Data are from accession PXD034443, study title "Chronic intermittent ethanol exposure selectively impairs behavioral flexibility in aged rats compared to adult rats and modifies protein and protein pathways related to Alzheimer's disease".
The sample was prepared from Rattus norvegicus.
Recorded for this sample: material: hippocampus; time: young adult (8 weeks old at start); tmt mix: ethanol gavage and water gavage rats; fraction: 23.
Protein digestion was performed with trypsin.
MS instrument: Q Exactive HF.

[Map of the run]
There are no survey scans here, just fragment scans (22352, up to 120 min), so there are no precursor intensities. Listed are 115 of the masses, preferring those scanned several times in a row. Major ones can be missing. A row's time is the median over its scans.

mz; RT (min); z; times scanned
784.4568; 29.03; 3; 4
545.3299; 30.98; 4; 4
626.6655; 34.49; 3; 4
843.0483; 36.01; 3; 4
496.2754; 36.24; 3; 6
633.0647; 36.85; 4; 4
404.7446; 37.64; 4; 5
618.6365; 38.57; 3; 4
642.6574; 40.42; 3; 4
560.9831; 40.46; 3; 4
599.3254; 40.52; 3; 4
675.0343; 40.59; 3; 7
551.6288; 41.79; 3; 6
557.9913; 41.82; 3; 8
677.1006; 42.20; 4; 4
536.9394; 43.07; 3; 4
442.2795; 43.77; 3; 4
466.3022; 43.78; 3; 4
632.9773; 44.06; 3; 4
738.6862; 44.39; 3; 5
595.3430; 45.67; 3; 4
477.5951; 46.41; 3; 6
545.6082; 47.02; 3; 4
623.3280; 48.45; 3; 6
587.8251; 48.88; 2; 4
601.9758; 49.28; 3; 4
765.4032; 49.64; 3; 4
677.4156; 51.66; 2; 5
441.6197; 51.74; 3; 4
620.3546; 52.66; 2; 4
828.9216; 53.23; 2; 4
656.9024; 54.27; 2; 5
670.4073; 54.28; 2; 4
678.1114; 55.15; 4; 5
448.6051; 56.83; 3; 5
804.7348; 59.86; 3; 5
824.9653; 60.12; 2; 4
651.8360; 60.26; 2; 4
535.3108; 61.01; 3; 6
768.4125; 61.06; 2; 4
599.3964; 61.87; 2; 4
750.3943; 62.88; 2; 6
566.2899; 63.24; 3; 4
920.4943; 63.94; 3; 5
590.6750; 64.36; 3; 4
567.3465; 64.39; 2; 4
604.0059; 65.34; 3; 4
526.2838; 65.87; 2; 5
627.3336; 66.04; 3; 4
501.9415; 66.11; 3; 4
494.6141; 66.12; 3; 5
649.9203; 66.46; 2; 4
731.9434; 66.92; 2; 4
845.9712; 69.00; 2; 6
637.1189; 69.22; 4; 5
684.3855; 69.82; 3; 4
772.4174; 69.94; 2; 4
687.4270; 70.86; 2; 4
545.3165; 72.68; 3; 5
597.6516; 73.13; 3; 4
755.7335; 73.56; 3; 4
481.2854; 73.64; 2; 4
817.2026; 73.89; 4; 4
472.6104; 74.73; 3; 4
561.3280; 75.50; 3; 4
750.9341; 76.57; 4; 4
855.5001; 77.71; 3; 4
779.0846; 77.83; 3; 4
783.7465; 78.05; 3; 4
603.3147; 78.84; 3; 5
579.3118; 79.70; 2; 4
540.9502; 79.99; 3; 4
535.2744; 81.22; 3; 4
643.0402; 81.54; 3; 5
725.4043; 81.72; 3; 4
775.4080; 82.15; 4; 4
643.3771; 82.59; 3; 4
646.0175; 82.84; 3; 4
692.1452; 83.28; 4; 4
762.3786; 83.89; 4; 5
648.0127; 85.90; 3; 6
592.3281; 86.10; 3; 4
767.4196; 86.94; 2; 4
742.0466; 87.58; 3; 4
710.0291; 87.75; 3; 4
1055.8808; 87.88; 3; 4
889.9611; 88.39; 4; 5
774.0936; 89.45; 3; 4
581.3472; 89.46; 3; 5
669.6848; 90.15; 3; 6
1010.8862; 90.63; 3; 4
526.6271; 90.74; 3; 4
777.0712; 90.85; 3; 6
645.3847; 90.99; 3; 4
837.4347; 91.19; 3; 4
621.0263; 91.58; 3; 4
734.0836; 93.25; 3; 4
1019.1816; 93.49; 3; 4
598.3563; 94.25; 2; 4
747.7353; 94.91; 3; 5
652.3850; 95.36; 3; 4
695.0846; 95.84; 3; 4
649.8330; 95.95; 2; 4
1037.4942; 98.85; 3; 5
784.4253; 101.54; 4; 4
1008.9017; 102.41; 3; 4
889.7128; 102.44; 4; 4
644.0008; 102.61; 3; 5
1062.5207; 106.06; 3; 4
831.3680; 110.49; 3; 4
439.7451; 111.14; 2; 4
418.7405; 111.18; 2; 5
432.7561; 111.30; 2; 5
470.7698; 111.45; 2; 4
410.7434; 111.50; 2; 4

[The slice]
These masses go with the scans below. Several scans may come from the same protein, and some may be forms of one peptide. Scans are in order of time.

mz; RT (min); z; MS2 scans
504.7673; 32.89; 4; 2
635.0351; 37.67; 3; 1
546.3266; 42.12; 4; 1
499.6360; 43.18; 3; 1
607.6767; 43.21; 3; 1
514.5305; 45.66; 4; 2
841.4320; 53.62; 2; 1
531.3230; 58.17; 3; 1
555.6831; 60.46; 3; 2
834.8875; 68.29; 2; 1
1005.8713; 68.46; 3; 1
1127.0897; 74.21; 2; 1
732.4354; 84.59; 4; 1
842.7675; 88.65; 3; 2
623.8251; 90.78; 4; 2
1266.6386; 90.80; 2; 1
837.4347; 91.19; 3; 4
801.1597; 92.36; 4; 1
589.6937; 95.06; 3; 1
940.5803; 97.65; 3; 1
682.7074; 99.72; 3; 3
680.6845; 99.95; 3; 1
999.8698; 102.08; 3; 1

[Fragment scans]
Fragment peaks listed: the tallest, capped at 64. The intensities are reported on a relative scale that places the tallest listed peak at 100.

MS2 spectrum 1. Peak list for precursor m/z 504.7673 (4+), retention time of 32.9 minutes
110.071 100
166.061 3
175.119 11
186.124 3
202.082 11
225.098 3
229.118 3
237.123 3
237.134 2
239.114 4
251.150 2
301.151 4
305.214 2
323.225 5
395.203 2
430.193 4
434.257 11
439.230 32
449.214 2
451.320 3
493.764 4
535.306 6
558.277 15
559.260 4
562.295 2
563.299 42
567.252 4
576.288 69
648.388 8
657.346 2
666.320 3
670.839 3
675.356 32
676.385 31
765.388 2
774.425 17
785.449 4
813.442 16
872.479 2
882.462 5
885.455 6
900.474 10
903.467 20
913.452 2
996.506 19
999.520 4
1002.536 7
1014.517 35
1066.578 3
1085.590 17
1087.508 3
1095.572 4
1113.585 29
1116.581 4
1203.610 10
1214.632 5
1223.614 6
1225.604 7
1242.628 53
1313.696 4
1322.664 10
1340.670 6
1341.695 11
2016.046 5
Leading candidate: (tmtpro)-EEIHSNVEVVHTYR [99%]
What each peak is:
* 110.071 = immonium H
* 175.119 = y1
* 202.082 = internal-SN
* 225.098 = internal-HS
* 229.118 = internal-VE
* 237.134 = internal-VH
* 239.114 = internal-HT
* 251.150 = internal-IH
* 301.151 = internal-SNV
* 305.214 = whole tag
* 430.193 = internal-SNVE
* 434.257 = b1
* 439.230 = y3
* 535.306 = a2
* 558.277 = y4-H2O
* 559.260 = y4-NH3
* 563.299 = b2
* 576.288 = y4
* 648.388 = a3
* 657.346 = y5-H2O
* 670.839 = y11++
* 675.356 = y5
* 676.385 = b3
* 774.425 = y6
* 785.449 = a4
* 813.442 = b4
* 872.479 = a5
* 882.462 = b5-H2O
* 885.455 = y7-H2O
* 900.474 = b5
* 903.467 = y7
* 996.506 = b6-H2O
* 1002.536 = y8
* 1014.517 = b6
* 1085.590 = a7
* 1095.572 = b7-H2O
* 1113.585 = b7
* 1116.581 = y9
* 1203.610 = y10
* 1214.632 = a8
* 1225.604 = b8-NH3
* 1242.628 = b8
* 1313.696 = a9
* 1322.664 = y11-H2O
* 1340.670 = y11
* 1341.695 = b9
* 2016.046 = parent

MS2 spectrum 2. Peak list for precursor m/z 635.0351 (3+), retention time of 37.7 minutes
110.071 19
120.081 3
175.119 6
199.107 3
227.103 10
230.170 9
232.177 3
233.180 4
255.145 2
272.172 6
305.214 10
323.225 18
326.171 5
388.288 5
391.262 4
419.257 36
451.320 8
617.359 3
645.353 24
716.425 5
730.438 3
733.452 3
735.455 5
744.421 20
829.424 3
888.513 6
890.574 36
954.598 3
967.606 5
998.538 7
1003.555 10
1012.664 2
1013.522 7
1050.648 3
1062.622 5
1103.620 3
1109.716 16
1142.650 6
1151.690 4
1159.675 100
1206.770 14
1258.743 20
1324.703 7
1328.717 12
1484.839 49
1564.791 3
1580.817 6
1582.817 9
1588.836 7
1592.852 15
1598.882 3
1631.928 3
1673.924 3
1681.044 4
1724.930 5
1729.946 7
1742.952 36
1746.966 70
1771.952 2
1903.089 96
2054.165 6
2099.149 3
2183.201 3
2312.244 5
Leading candidate: (tmtpro)-NPEVPGDSVK(tmtpro)PR [99%]
What each peak is:
* 175.119 = y1
* 255.145 = y2-NH3
* 272.172 = y2
* 305.214 = whole tag
* 326.171 = internal-PEV
* 391.262 = a1
* 419.257 = b1
* 617.359 = a3
* 645.353 = b3
* 716.425 = a4
* 744.421 = b4
* 888.513 = internal-PGDSVK(tmtpro)
* 890.574 = y5
* 1013.522 = b7
* 1062.622 = y7
* 1142.650 = y8-NH3
* 1159.675 = y8
* 1258.743 = y9
* 1484.839 = y11
* 1631.928 = b10
* 1903.089 = parent

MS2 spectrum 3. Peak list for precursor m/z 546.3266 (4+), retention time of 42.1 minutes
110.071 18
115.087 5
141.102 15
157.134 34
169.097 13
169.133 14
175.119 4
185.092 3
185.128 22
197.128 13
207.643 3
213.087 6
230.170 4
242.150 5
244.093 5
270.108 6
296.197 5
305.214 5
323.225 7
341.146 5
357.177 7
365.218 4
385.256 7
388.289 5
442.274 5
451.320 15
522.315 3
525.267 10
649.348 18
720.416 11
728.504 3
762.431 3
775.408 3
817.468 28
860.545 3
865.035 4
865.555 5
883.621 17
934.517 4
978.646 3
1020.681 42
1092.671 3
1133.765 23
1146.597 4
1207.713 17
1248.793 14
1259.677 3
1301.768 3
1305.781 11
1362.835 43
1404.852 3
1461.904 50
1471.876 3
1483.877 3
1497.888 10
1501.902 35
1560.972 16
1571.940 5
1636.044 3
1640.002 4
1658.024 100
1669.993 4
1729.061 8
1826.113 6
Leading candidate: LAGDPAPVVNDIHK(tmtpro)K(tmtpro) [99%]
What each peak is:
* 110.071 = immonium H
* 141.102 = internal-PA-CO
* 157.134 = a2
* 169.097 = internal-PA
* 169.133 = internal-PV-CO
* 185.092 = internal-DP-CO
* 185.128 = b2
* 197.128 = internal-PV
* 213.087 = internal-DP
* 242.150 = b3
* 244.093 = internal-AGD
* 270.108 = internal-GDP
* 296.197 = internal-PVV
* 305.214 = whole tag
* 341.146 = internal-AGDP
* 357.177 = b4
* 365.218 = internal-PAPV
* 451.320 = y1
* 525.267 = b6
* 865.035 = y10++
* 883.621 = y2
* 1020.681 = y3
* 1133.765 = y4
* 1248.793 = y5
* 1362.835 = y6
* 1461.904 = y7
* 1560.972 = y8
* 1640.002 = y9-H2O
* 1658.024 = y9
* 1729.061 = y10
* 1826.113 = y11

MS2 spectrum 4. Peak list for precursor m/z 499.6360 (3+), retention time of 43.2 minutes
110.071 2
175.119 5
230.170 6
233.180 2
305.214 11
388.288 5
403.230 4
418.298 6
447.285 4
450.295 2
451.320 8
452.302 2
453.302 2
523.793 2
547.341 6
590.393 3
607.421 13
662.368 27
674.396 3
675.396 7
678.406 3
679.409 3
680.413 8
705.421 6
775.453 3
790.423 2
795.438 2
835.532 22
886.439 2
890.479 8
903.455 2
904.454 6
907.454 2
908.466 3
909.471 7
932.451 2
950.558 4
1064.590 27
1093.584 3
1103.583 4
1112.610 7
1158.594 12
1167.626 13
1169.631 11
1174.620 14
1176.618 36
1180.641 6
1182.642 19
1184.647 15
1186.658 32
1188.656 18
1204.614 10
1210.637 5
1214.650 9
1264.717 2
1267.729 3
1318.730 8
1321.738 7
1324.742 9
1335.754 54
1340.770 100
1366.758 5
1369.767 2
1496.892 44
Leading candidate: (tmtpro)-LEDIDRK(tmtpro) [99%]
What each peak is:
* 305.214 = whole tag
* 418.298 = b1
* 451.320 = y1
* 523.793 = b6++
* 547.341 = b2
* 590.393 = y2-NH3
* 607.421 = y2
* 662.368 = b3
* 705.421 = y3-NH3
* 775.453 = b4
* 835.532 = y4
* 890.479 = b5
* 950.558 = y5
* 1496.892 = parent

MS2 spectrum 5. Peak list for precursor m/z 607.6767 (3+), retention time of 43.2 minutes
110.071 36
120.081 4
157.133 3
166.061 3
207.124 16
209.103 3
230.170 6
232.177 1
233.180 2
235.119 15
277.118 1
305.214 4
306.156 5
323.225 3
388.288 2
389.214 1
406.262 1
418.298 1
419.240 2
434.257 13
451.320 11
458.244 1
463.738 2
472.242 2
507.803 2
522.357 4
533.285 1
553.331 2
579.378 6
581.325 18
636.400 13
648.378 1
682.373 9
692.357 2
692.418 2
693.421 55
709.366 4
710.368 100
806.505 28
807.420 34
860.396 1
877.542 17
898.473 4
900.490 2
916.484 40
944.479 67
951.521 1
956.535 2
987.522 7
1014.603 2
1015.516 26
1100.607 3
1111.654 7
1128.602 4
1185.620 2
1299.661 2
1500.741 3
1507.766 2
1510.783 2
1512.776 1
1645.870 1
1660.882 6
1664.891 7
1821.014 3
Leading candidate: (tmtpro)-EFEPHAIGGGAK(tmtpro) [99%]
What each peak is:
* 110.071 = immonium H
* 120.081 = immonium F
* 207.124 = internal-PH-CO
* 209.103 = internal-HA
* 235.119 = internal-PH
* 277.118 = internal-FE
* 305.214 = whole tag
* 306.156 = internal-PHA
* 406.262 = a1
* 419.240 = internal-PHAI
* 434.257 = b1
* 451.320 = y1
* 463.738 = b5-H2O++
* 507.803 = y8++
* 522.357 = y2
* 533.285 = internal-PHAIGG
* 553.331 = a2
* 579.378 = y3
* 581.325 = b2
* 636.400 = y4
* 682.373 = a3
* 692.357 = b3-H2O
* 693.421 = y5
* 710.368 = b3
* 806.505 = y6
* 807.420 = b4
* 877.542 = y7
* 916.484 = a5
* 944.479 = b5
* 987.522 = a6
* 1014.603 = y8
* 1015.516 = b6
* 1100.607 = a7
* 1111.654 = y9
* 1128.602 = b7
* 1185.620 = b8
* 1299.661 = b10
* 1821.014 = parent

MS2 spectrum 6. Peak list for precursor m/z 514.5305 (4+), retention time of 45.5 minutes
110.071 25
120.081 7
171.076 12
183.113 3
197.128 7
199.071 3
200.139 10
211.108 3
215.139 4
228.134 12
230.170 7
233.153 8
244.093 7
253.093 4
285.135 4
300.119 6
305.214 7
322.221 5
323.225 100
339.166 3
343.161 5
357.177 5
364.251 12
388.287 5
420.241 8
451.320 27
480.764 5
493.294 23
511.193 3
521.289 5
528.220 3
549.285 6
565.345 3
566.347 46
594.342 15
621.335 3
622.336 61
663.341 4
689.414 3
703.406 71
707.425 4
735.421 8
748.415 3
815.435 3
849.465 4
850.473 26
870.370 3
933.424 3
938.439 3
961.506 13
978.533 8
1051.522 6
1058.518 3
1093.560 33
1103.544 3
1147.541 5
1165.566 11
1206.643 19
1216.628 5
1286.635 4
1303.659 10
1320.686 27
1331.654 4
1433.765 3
Leading candidate: (tmtpro)-TSELNLDQFHDK(tmtpro) [99%]
What each peak is:
* 110.071 = immonium H
* 120.081 = immonium F
* 200.139 = internal-LN-CO
* 228.134 = internal-LN
* 244.093 = internal-DQ
* 253.093 = internal-HD
* 285.135 = internal-FH
* 305.214 = whole tag
* 339.166 = internal-ELN-H2O
* 343.161 = internal-NLD
* 357.177 = internal-ELN
* 451.320 = y1
* 480.764 = y5-H2O++
* 493.294 = b2
* 528.220 = internal-DQFH
* 566.347 = y2
* 594.342 = a3
* 622.336 = b3
* 703.406 = y3
* 707.425 = a4
* 735.421 = b4
* 849.465 = b5
* 850.473 = y4
* 961.506 = y5-NH3
* 978.533 = y5
* 1093.560 = y6
* 1206.643 = y7
* 1303.659 = y8-NH3
* 1320.686 = y8
* 1433.765 = y9

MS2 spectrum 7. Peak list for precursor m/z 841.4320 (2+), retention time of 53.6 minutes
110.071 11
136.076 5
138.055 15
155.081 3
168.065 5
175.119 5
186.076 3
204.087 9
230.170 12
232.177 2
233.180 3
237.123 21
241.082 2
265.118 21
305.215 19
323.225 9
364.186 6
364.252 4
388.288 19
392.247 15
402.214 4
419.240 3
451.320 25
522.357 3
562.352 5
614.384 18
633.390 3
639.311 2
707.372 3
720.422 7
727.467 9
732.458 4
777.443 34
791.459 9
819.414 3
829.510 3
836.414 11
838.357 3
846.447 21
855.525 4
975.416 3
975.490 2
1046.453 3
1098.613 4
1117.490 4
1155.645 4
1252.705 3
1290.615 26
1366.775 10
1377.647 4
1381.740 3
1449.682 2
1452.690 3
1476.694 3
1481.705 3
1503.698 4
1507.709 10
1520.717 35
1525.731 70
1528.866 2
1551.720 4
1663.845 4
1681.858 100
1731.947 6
Leading candidate: (tmtpro)-SPSMEPSAATPFR [90%]
What each peak is:
* 175.119 = y1
* 305.215 = whole tag
* 364.252 = a1
* 392.247 = b1
* 402.214 = y3-NH3
* 419.240 = y3
* 707.372 = b4
* 836.414 = b5
* 846.447 = y8
* 975.490 = y9
* 1290.615 = y12
* 1681.858 = parent

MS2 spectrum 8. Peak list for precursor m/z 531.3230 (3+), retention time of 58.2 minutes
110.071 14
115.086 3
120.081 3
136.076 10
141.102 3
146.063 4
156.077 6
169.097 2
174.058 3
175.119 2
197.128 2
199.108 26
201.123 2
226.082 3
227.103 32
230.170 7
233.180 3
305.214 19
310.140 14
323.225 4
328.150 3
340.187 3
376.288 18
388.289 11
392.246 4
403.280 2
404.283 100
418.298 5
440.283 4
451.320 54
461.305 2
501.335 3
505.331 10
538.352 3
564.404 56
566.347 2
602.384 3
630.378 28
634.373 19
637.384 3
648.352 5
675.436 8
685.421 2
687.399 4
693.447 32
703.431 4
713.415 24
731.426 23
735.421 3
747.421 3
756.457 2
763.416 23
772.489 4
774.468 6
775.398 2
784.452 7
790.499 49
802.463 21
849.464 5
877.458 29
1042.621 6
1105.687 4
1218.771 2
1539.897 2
Leading candidate: (tmtpro)-VPETAPELK(tmtpro) [99%]
What each peak is:
* 141.102 = internal-AP-CO
* 169.097 = internal-AP
* 199.108 = internal-PE-CO
* 227.103 = internal-PE
* 305.214 = whole tag
* 310.140 = internal-PET-H2O
* 328.150 = internal-PET
* 340.187 = internal-PEL
* 376.288 = a1
* 404.283 = b1
* 451.320 = y1
* 501.335 = b2
* 564.404 = y2
* 602.384 = a3
* 630.378 = b3
* 675.436 = y3-H2O
* 693.447 = y3
* 703.431 = a4
* 713.415 = b4-H2O
* 731.426 = b4
* 772.489 = y4-H2O
* 774.468 = a5
* 784.452 = b5-H2O
* 790.499 = y4
* 802.463 = b5

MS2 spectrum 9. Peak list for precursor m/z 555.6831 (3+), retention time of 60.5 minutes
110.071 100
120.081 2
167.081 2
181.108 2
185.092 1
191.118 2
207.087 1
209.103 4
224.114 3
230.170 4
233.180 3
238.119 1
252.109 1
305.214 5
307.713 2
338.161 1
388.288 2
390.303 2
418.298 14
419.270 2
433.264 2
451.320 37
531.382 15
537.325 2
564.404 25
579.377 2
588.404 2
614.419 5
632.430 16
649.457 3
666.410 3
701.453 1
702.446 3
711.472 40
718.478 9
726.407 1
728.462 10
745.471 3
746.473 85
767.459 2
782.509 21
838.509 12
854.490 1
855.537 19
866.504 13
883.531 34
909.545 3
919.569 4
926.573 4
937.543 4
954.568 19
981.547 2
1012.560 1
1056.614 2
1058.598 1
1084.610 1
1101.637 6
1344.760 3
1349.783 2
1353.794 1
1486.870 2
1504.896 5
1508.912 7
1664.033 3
Leading candidate: (tmtpro)-LLTNHAFIK(tmtpro) [99%]
What each peak is:
* 110.071 = immonium H
* 120.081 = immonium F
* 181.108 = internal-HA-CO
* 209.103 = internal-HA
* 224.114 = internal-NH-CO
* 252.109 = internal-NH
* 305.214 = whole tag
* 390.303 = a1
* 418.298 = b1
* 433.264 = b5-H2O++
* 451.320 = y1
* 531.382 = b2
* 564.404 = y2
* 614.419 = b3-H2O
* 632.430 = b3
* 711.472 = y3
* 718.478 = a4
* 728.462 = b4-H2O
* 746.473 = b4
* 782.509 = y4
* 855.537 = a5
* 866.504 = b5-NH3
* 883.531 = b5
* 919.569 = y5
* 926.573 = a6
* 937.543 = b6-NH3
* 954.568 = b6
* 1084.610 = b7-NH3
* 1101.637 = b7

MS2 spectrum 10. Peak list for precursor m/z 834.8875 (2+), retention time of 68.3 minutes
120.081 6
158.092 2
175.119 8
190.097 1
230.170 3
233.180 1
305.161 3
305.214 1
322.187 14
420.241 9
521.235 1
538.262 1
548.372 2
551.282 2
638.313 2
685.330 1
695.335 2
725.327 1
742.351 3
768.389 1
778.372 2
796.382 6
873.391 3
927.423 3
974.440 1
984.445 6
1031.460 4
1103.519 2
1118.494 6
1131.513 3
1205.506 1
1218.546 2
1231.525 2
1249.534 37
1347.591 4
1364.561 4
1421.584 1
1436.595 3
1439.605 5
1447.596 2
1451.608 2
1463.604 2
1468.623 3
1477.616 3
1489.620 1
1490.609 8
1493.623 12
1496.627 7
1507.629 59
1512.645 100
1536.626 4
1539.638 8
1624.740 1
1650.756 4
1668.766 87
Leading candidate: (tmtpro)-DMSGTMGFSEFR [99%]
What each peak is:
* 120.081 = immonium F
* 158.092 = y1-NH3
* 175.119 = y1
* 305.161 = y2-NH3
* 305.214 = whole tag
* 322.187 = y2
* 420.241 = b1
* 521.235 = y4-NH3
* 538.262 = y4
* 551.282 = b2
* 638.313 = b3
* 685.330 = y5
* 695.335 = b4
* 725.327 = y6-NH3
* 742.351 = y6
* 768.389 = a5
* 778.372 = b5-H2O
* 796.382 = b5
* 873.391 = y7
* 927.423 = b6
* 974.440 = y8
* 984.445 = b7
* 1031.460 = y9
* 1103.519 = a8
* 1118.494 = y10
* 1131.513 = b8
* 1218.546 = b9
* 1231.525 = y11-H2O
* 1249.534 = y11
* 1347.591 = b10
* 1668.766 = parent

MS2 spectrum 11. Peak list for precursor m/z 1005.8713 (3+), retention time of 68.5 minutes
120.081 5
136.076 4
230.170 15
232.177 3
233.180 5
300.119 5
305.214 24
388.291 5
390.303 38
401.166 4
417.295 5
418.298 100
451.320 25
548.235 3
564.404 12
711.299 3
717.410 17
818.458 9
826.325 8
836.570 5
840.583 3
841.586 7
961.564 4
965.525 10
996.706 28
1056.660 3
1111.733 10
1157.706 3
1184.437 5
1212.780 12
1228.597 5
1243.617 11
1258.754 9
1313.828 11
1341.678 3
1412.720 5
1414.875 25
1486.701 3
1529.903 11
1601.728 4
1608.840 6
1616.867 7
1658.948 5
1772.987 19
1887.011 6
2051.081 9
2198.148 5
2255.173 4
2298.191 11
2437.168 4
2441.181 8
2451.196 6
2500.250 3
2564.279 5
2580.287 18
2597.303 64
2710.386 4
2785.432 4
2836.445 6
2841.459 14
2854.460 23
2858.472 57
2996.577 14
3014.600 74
Leading candidate: (tmtpro)-IPSDTFYDNEDTTTDK(tmtpro)LK(tmtpro) [99%]
What each peak is:
* 120.081 = immonium F
* 136.076 = immonium Y
* 300.119 = internal-PSD
* 305.214 = whole tag
* 390.303 = a1
* 401.166 = internal-PSDT
* 418.298 = b1
* 451.320 = y1
* 548.235 = internal-PSDTF
* 564.404 = y2
* 711.299 = internal-PSDTFY
* 717.410 = b4
* 818.458 = b5
* 965.525 = b6
* 996.706 = y3
* 1111.733 = y4
* 1212.780 = y5
* 1243.617 = b8
* 1313.828 = y6
* 1414.875 = y7
* 1486.701 = b10
* 1529.903 = y8
* 1601.728 = b11
* 1658.948 = y9
* 1772.987 = y10
* 2051.081 = y12
* 2198.148 = y13
* 2580.287 = y17-H2O

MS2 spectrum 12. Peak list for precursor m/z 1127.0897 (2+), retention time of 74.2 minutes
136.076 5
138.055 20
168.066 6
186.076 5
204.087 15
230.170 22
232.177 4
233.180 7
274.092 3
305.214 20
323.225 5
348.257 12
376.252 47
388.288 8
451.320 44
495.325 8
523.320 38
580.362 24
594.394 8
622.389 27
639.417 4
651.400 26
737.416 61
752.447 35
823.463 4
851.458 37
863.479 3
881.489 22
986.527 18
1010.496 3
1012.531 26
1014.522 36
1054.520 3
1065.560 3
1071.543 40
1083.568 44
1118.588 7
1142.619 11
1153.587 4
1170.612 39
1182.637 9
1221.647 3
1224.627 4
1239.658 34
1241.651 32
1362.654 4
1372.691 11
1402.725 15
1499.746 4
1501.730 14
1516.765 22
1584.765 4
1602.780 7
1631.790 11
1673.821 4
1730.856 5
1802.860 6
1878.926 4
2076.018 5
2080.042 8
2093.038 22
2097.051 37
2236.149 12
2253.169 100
Leading candidate: (tmtpro)-AFVDNYGVAMETAEK(tmtpro) [99%]
What each peak is:
* 136.076 = immonium Y
* 305.214 = whole tag
* 348.257 = a1
* 376.252 = b1
* 451.320 = y1
* 495.325 = a2
* 523.320 = b2
* 580.362 = y2
* 594.394 = a3
* 622.389 = b3
* 651.400 = y3
* 737.416 = b4
* 752.447 = y4
* 823.463 = a5
* 851.458 = b5
* 863.479 = y5-H2O
* 881.489 = y5
* 986.527 = a6
* 1012.531 = y6
* 1014.522 = b6
* 1054.520 = b7-NH3
* 1065.560 = y7-H2O
* 1071.543 = b7
* 1083.568 = y7
* 1142.619 = a8
* 1153.587 = b8-NH3
* 1170.612 = b8
* 1182.637 = y8
* 1221.647 = y9-H2O
* 1224.627 = b9-NH3
* 1239.658 = y9
* 1241.651 = b9
* 1372.691 = b10
* 1402.725 = y10
* 1499.746 = y11-NH3
* 1501.730 = b11
* 1516.765 = y11
* 1584.765 = b12-H2O
* 1602.780 = b12
* 1631.790 = y12
* 1673.821 = b13
* 1730.856 = y13
* 1802.860 = b14
* 2253.169 = parent

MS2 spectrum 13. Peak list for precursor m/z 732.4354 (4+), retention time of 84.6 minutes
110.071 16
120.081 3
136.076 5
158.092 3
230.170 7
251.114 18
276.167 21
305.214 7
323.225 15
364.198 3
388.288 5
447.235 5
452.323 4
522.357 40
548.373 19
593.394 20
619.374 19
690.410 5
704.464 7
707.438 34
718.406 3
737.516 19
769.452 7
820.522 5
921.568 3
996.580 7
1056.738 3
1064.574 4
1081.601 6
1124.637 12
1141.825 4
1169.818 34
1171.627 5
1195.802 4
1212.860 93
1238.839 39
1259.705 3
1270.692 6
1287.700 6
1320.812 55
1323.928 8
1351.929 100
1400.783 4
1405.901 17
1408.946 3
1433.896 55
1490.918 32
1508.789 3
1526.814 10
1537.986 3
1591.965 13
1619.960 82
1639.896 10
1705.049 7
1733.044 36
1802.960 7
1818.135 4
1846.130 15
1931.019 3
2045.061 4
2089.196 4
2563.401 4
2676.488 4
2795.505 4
Leading candidate: (tmtpro)-K(tmtpro)K(tmtpro)C(triox)LGELIC(cam)TLNAAK(tmtpro) [90%]
What each peak is:
* 305.214 = whole tag
* 522.357 = y2
* 593.394 = y3
* 690.410 = y4-NH3
* 707.438 = y4
* 737.516 = b1
* 820.522 = y5
* 921.568 = y6
* 1064.574 = y7-NH3
* 1081.601 = y7
* 1141.825 = a2
* 1169.818 = b2
* 1320.812 = b3
* 1405.901 = a4
* 1433.896 = b4
* 1490.918 = b5
* 1591.965 = a6
* 1619.960 = b6
* 1705.049 = a7
* 1733.044 = b7
* 1818.135 = a8
* 1846.130 = b8
* 2089.196 = b10-H2O

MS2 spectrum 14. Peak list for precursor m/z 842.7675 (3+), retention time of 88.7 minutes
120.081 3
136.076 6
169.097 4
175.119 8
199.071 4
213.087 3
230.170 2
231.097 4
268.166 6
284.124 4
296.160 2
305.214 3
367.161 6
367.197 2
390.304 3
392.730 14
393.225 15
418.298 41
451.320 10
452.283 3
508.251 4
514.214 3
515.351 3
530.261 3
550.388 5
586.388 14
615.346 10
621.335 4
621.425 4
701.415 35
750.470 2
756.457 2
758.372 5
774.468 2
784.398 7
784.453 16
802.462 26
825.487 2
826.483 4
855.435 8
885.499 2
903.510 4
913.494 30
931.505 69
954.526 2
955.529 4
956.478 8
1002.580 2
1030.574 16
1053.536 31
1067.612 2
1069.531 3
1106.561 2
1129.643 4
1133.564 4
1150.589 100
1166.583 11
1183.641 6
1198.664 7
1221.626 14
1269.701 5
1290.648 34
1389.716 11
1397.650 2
Leading candidate: (tmtpro)-LPADTEVVC(cam)AP(ox)PTAYIDFAR [20%]; or (tmtpro)-LPADTEVVC(cam)APP(ox)TAYIDFAR [5%]
Positional isomers that this scan does not fully resolve.
What each peak is (first sequence):
* 120.081 = immonium F
* 136.076 = immonium Y
* 169.097 = internal-PA
* 175.119 = y1
* 213.087 = internal-TE-H2O
* 231.097 = internal-TE
* 284.124 = internal-PAD
* 305.214 = whole tag
* 390.304 = a1
* 393.225 = y3
* 418.298 = b1
* 508.251 = y4
* 514.214 = internal-PADTE
* 515.351 = b2
* 586.388 = b3
* 621.335 = y5
* 701.415 = b4
* 774.468 = a5
* 784.398 = y6
* 784.453 = b5-H2O
* 802.462 = b5
* 855.435 = y7
* 903.510 = a6
* 913.494 = b6-H2O
* 931.505 = b6
* 956.478 = y8
* 1002.580 = a7
* 1030.574 = b7
* 1053.536 = y9
* 1129.643 = b8
* 1166.583 = y10
* 1397.650 = y12

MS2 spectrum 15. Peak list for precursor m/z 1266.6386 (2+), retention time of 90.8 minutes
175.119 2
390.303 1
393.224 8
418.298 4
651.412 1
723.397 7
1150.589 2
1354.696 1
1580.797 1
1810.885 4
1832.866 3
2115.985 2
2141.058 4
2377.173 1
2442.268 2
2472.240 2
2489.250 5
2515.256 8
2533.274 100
Leading candidate: (tmtpro)-LPADTEVVC(cam)APPTAYIDFAR, carrying a sodium ion in place of a proton (+21.982 Da) at an undetermined site [40%]
What each peak is:
* 175.119 = y1
* 390.303 = a1
* 393.224 = y3
* 418.298 = b1
* 723.397 = b4
* 1150.589 = y10

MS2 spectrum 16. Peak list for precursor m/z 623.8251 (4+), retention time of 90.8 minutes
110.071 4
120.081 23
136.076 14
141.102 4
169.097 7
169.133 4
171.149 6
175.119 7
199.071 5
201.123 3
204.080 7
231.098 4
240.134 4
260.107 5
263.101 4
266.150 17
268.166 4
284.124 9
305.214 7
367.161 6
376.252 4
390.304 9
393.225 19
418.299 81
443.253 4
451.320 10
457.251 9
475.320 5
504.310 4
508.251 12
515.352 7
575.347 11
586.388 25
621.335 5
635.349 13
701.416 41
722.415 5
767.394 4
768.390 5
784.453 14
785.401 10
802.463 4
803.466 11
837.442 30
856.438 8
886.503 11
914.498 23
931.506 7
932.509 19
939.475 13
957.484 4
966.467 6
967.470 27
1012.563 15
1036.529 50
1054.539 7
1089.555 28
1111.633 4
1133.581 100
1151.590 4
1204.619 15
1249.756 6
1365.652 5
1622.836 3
Leading candidate: none found

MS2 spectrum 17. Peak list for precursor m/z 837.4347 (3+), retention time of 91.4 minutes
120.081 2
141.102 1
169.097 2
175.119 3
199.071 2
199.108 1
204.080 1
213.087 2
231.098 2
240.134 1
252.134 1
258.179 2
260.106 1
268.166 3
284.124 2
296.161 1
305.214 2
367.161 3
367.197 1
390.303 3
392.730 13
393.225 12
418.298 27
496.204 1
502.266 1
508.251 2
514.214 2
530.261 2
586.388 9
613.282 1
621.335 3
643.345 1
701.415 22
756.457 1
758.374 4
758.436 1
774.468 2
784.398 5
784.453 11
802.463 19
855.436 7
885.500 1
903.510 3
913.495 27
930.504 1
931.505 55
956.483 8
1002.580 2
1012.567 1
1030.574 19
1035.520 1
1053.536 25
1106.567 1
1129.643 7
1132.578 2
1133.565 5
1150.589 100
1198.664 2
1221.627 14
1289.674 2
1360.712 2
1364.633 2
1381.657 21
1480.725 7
Leading candidate: (tmtpro)-LPADTEVVC(cam)APPTAYIDFAR [99%]
What each peak is:
* 120.081 = immonium F
* 141.102 = internal-PA-CO
* 169.097 = internal-PA
* 175.119 = y1
* 199.108 = internal-PT
* 213.087 = internal-TE-H2O
* 231.098 = internal-TE
* 260.106 = internal-VC(cam)
* 284.124 = internal-PAD
* 296.161 = internal-PPT
* 305.214 = whole tag
* 367.197 = internal-APPT
* 390.303 = a1
* 393.225 = y3
* 418.298 = b1
* 508.251 = y4
* 514.214 = internal-PADTE
* 530.261 = internal-PPTAY
* 586.388 = b3
* 613.282 = internal-PADTEV
* 621.335 = y5
* 643.345 = internal-PPTAYI
* 701.415 = b4
* 774.468 = a5
* 784.398 = y6
* 784.453 = b5-H2O
* 802.463 = b5
* 855.436 = y7
* 903.510 = a6
* 913.495 = b6-H2O
* 931.505 = b6
* 956.483 = y8
* 1002.580 = a7
* 1012.567 = b7-H2O
* 1030.574 = b7
* 1035.520 = y9-H2O
* 1053.536 = y9
* 1129.643 = b8
* 1132.578 = y10-H2O
* 1133.565 = y10-NH3
* 1150.589 = y10
* 1221.627 = y11
* 1289.674 = b9
* 1360.712 = b10
* 1364.633 = y12-NH3
* 1381.657 = y12
* 1480.725 = y13

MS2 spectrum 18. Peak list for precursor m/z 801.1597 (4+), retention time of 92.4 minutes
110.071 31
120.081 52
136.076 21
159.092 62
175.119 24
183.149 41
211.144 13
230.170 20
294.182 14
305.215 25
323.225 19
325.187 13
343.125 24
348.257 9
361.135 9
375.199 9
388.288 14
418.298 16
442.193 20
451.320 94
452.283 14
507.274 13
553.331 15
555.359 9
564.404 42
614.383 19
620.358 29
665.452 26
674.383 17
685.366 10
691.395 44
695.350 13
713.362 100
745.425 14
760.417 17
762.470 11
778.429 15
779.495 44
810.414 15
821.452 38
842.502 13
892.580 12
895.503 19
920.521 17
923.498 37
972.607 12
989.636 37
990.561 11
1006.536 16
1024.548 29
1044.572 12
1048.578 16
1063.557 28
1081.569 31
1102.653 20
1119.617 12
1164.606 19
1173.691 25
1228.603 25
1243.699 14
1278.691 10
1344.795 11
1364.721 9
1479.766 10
Leading candidate: (tmtpro)-DSLASTSSDGLGSLQNSGTAQVFSLVAER [90%]
What each peak is:
* 120.081 = immonium F
* 175.119 = y1
* 294.182 = y5++
* 305.215 = whole tag
* 375.199 = y3
* 507.274 = b2
* 620.358 = b3
* 674.383 = y6
* 691.395 = b4
* 760.417 = b5-H2O
* 778.429 = b5
* 821.452 = y7
* 920.521 = y8
* 1048.578 = y9
* 1119.617 = y10
* 1364.721 = y13

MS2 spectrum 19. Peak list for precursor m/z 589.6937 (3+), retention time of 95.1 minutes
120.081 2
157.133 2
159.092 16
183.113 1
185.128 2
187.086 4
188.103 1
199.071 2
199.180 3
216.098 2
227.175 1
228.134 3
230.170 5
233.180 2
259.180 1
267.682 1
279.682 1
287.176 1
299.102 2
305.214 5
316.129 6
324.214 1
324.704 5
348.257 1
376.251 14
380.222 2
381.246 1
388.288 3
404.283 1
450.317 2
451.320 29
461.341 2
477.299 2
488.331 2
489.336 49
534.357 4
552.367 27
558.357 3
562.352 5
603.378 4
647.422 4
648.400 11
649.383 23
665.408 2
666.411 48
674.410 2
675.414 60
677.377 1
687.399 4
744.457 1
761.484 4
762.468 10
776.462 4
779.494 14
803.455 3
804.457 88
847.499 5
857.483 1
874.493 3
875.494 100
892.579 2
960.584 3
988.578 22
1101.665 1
Leading candidate: (tmtpro)-ALWEALLNTK(tmtpro) [99%]
What each peak is:
* 157.133 = internal-AL-CO
* 159.092 = immonium W
* 185.128 = internal-AL
* 188.103 = internal-NT-CO
* 199.180 = internal-LL-CO
* 216.098 = internal-NT
* 227.175 = internal-LL
* 228.134 = internal-LN
* 267.682 = y2-H2O++
* 305.214 = whole tag
* 316.129 = internal-WE
* 324.704 = y3-H2O++
* 348.257 = a1
* 376.251 = b1
* 381.246 = y4-H2O++
* 451.320 = y1
* 461.341 = a2
* 489.336 = b2
* 534.357 = y2-H2O
* 552.367 = y2
* 647.422 = a3
* 648.400 = y3-H2O
* 649.383 = y3-NH3
* 666.411 = y3
* 675.414 = b3
* 761.484 = y4-H2O
* 762.468 = y4-NH3
* 776.462 = a4
* 779.494 = y4
* 804.457 = b4
* 847.499 = a5
* 857.483 = b5-H2O
* 875.494 = b5
* 892.579 = y5
* 960.584 = a6
* 988.578 = b6
* 1101.665 = b7

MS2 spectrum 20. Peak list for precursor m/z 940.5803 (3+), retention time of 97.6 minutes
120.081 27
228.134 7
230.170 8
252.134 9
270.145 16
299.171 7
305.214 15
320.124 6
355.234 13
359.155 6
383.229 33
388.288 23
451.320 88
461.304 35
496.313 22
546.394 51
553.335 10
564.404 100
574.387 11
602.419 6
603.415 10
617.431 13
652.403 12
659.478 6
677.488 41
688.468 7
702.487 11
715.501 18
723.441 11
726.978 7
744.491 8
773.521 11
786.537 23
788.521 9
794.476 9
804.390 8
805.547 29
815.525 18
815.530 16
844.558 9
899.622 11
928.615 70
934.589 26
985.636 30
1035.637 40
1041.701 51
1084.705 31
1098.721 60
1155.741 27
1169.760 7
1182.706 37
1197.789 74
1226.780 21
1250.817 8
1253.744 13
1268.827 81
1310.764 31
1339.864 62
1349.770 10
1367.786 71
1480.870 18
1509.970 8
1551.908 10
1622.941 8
Leading candidate: IK(tmtpro)PTALIGVAAIGGAFTEQILK(tmtpro) [99%]
What each peak is:
* 120.081 = immonium F
* 228.134 = internal-GVA
* 252.134 = internal-PTA-H2O
* 270.145 = internal-PTA
* 299.171 = internal-GVAA
* 305.214 = whole tag
* 355.234 = internal-QIL
* 359.155 = internal-TEQ
* 383.229 = internal-PTAL
* 451.320 = y1
* 496.313 = internal-PTALI
* 546.394 = b2
* 553.335 = internal-PTALIG
* 564.404 = y2
* 659.478 = y3-H2O
* 677.488 = y3
* 726.978 = b12++
* 744.491 = b4
* 788.521 = y4-NH3
* 805.547 = y4
* 815.530 = b5
* 928.615 = b6
* 934.589 = y5
* 1035.637 = y6
* 1041.701 = b7
* 1098.721 = b8
* 1182.706 = y7
* 1197.789 = b9
* 1250.817 = b10-H2O
* 1253.744 = y8
* 1268.827 = b10
* 1310.764 = y9
* 1339.864 = b11
* 1349.770 = y10-H2O
* 1367.786 = y10
* 1480.870 = y11
* 1509.970 = b13
* 1551.908 = y12
* 1622.941 = y13

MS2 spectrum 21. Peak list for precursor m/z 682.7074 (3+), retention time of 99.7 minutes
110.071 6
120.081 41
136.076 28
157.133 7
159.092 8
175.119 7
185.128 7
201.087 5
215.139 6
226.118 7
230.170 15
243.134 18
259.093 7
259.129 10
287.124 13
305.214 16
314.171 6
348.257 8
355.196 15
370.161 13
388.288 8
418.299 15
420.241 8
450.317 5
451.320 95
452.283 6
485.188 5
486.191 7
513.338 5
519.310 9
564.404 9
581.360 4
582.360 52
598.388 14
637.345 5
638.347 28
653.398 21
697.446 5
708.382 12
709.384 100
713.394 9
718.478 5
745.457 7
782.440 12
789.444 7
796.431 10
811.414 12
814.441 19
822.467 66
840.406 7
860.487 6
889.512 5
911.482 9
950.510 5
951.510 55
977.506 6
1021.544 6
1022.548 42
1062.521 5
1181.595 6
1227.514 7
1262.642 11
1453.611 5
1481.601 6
Leading candidate: (tmtpro)-GFEALEALEEAMK(tmtpro) [99%]
What each peak is:
* 120.081 = immonium F
* 157.133 = internal-AL-CO
* 185.128 = internal-AL
* 201.087 = internal-EA
* 215.139 = internal-LE-CO
* 243.134 = internal-LE
* 259.093 = internal-EE
* 305.214 = whole tag
* 314.171 = internal-EAL
* 451.320 = y1
* 582.360 = y2
* 638.347 = b3
* 653.398 = y3
* 709.384 = b4
* 782.440 = y4
* 822.467 = b5
* 911.482 = y5
* 951.510 = b6
* 1022.548 = b7

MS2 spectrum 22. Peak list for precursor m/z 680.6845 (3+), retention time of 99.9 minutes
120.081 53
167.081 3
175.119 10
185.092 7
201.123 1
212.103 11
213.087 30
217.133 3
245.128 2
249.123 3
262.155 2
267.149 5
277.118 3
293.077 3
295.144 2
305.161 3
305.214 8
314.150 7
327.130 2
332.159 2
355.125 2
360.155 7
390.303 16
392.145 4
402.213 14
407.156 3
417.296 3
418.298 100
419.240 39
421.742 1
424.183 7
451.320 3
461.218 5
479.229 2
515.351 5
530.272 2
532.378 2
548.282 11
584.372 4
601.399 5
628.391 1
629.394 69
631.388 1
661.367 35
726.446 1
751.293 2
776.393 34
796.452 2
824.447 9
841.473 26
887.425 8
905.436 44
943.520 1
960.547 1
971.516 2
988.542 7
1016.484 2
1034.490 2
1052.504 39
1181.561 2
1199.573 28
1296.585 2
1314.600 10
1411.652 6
Leading candidate: (tmtpro)-IPNPDFFEDLEPFR [99%]
What each peak is:
* 120.081 = immonium F
* 175.119 = y1
* 185.092 = internal-PD-CO
* 212.103 = internal-PN
* 213.087 = internal-PD
* 217.133 = internal-PF-CO
* 245.128 = internal-PF
* 249.123 = internal-FE-CO
* 267.149 = internal-FF-CO
* 277.118 = internal-FE
* 295.144 = internal-FF
* 305.161 = y2-NH3
* 305.214 = whole tag
* 327.130 = internal-NPD
* 360.155 = internal-PDF
* 390.303 = a1
* 392.145 = internal-FED
* 402.213 = y3-NH3
* 418.298 = b1
* 419.240 = y3
* 424.183 = internal-PNPD
* 515.351 = b2
* 530.272 = y4-H2O
* 548.282 = y4
* 601.399 = a3
* 629.394 = b3
* 661.367 = y5
* 726.446 = b4
* 751.293 = internal-PDFFED
* 776.393 = y6
* 824.447 = b5-NH3
* 841.473 = b5
* 887.425 = y7-H2O
* 905.436 = y7
* 960.547 = a6
* 971.516 = b6-NH3
* 988.542 = b6
* 1034.490 = y8-H2O
* 1052.504 = y8
* 1181.561 = y9-H2O
* 1199.573 = y9
* 1296.585 = y10-H2O
* 1314.600 = y10
* 1411.652 = y11

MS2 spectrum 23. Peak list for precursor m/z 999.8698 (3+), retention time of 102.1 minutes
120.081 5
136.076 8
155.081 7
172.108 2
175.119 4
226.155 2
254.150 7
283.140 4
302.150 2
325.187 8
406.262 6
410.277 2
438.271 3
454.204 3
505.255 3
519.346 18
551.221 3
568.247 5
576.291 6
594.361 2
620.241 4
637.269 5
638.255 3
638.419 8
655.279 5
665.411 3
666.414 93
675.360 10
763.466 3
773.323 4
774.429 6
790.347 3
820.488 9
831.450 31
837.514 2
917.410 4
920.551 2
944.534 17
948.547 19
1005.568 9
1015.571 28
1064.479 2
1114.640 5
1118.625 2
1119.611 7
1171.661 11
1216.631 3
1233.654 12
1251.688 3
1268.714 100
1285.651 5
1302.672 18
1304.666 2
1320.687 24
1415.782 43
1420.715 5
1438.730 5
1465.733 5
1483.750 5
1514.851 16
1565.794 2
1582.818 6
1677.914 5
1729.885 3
Leading candidate: (tmtpro)-TLFPGQGNNSYVFPGVALGVVAC(cam)GLR [99%]
What each peak is:
* 120.081 = immonium F
* 136.076 = immonium Y
* 155.081 = internal-PG
* 175.119 = y1
* 254.150 = internal-PGV
* 283.140 = internal-PGQ
* 302.150 = internal-FPG
* 325.187 = internal-PGVA
* 406.262 = b1
* 438.271 = internal-PGVAL
* 454.204 = internal-PGQGN
* 505.255 = y4
* 519.346 = b2
* 568.247 = internal-PGQGNN
* 576.291 = y5
* 638.419 = a3
* 666.414 = b3
* 675.360 = y6
* 763.466 = b4
* 774.429 = y7
* 820.488 = b5
* 831.450 = y8
* 920.551 = a6
* 944.534 = y9
* 948.547 = b6
* 1005.568 = b7
* 1015.571 = y10
* 1114.640 = y11
* 1119.611 = b8
* 1171.661 = y12
* 1216.631 = b9-NH3
* 1233.654 = b9
* 1251.688 = y13-NH3
* 1268.714 = y13
* 1302.672 = b10-H2O
* 1320.687 = b10
* 1415.782 = y14
* 1465.733 = b11-H2O
* 1483.750 = b11
* 1514.851 = y15
* 1565.794 = b12-NH3
* 1582.818 = b12
* 1677.914 = y16
* 1729.885 = b13

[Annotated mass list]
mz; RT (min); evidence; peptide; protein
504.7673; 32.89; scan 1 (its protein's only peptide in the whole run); (tmtpro)-EEIHSNVEVVHTYR; Ndrg1 (rests on one peptide)
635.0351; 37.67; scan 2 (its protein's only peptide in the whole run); (tmtpro)-NPEVPGDSVK(tmtpro)PR; Pex1 (rests on one peptide)
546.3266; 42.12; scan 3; LAGDPAPVVNDIHK(tmtpro)K(tmtpro); Dag1
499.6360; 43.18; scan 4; (tmtpro)-LEDIDRK(tmtpro); Stam
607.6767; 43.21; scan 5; (tmtpro)-EFEPHAIGGGAK(tmtpro); Scfd2
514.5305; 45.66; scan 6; (tmtpro)-TSELNLDQFHDK(tmtpro); Canx
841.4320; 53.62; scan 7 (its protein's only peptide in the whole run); (tmtpro)-SPSMEPSAATPFR; Dab2ip (rests on one peptide)
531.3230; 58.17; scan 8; (tmtpro)-VPETAPELK(tmtpro); Ubr3
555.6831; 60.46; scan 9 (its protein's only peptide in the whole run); (tmtpro)-LLTNHAFIK(tmtpro); Map2k2 (rests on one peptide)
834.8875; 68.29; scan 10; (tmtpro)-DMSGTMGFSEFR; Sri
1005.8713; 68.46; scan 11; (tmtpro)-IPSDTFYDNEDTTTDK(tmtpro)LK(tmtpro); Dag1
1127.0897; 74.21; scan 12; (tmtpro)-AFVDNYGVAMETAEK(tmtpro); Bcr
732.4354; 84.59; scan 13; (tmtpro)-K(tmtpro)K(tmtpro)C(triox)LGELIC(cam)TLNAAK(tmtpro); Tpi1
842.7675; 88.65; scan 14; (tmtpro)-LPADTEVVC(cam)AP(ox)PTAYIDFAR (only a guess); Tpi1, if the peptide is right
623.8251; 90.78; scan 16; unassigned; -
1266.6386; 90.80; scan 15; (tmtpro)-LPADTEVVC(cam)APPTAYIDFAR with a sodium ion in place of a proton (+21.982 Da); the site is not settled (only a guess); Tpi1, if the peptide is right
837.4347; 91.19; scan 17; (tmtpro)-LPADTEVVC(cam)APPTAYIDFAR; Tpi1
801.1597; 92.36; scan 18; (tmtpro)-DSLASTSSDGLGSLQNSGTAQVFSLVAER; Ubr3
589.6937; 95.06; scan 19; (tmtpro)-ALWEALLNTK(tmtpro); Scfd2
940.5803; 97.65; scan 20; IK(tmtpro)PTALIGVAAIGGAFTEQILK(tmtpro); Me1
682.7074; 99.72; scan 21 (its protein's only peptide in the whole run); (tmtpro)-GFEALEALEEAMK(tmtpro); Parp3 (rests on one peptide)
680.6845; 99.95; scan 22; (tmtpro)-IPNPDFFEDLEPFR; Canx
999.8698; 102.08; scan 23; (tmtpro)-TLFPGQGNNSYVFPGVALGVVAC(cam)GLR; Me1

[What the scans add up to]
- Scans 3 and 11: 2 peptides of Dystroglycan 1 (Dag1, F1M8K0). These scans cover residues 516-533 and 610-624 of its 893 residues.
- Scans 5 and 19: 2 peptides of Sec1 family domain containing 2 (Scfd2, Q5U2R9). These scans cover residues 58-69 and 342-351 of its 684 residues.
- Scans 6 and 22: 2 peptides of Calnexin (Canx, P35565). These scans cover residues 172-183 and 403-416 of its 591 residues.
- Scans 8 and 18: 2 peptides of E3 ubiquitin-protein ligase (Ubr3, D4A7F0). These scans cover residues 1001-1009 and 1011-1039 of its 1886 residues.
- Scans 13 and 17: 2 peptides of Triosephosphate isomerase (Tpi1, P48500). These scans cover residues 19-53 of its 249 residues. Scans 14 and 15 may belong here too.
- Scans 20 and 23: 2 peptides of NADP-dependent malic enzyme (Me1, P13697). These scans cover residues 371-392 and 446-471 of its 572 residues.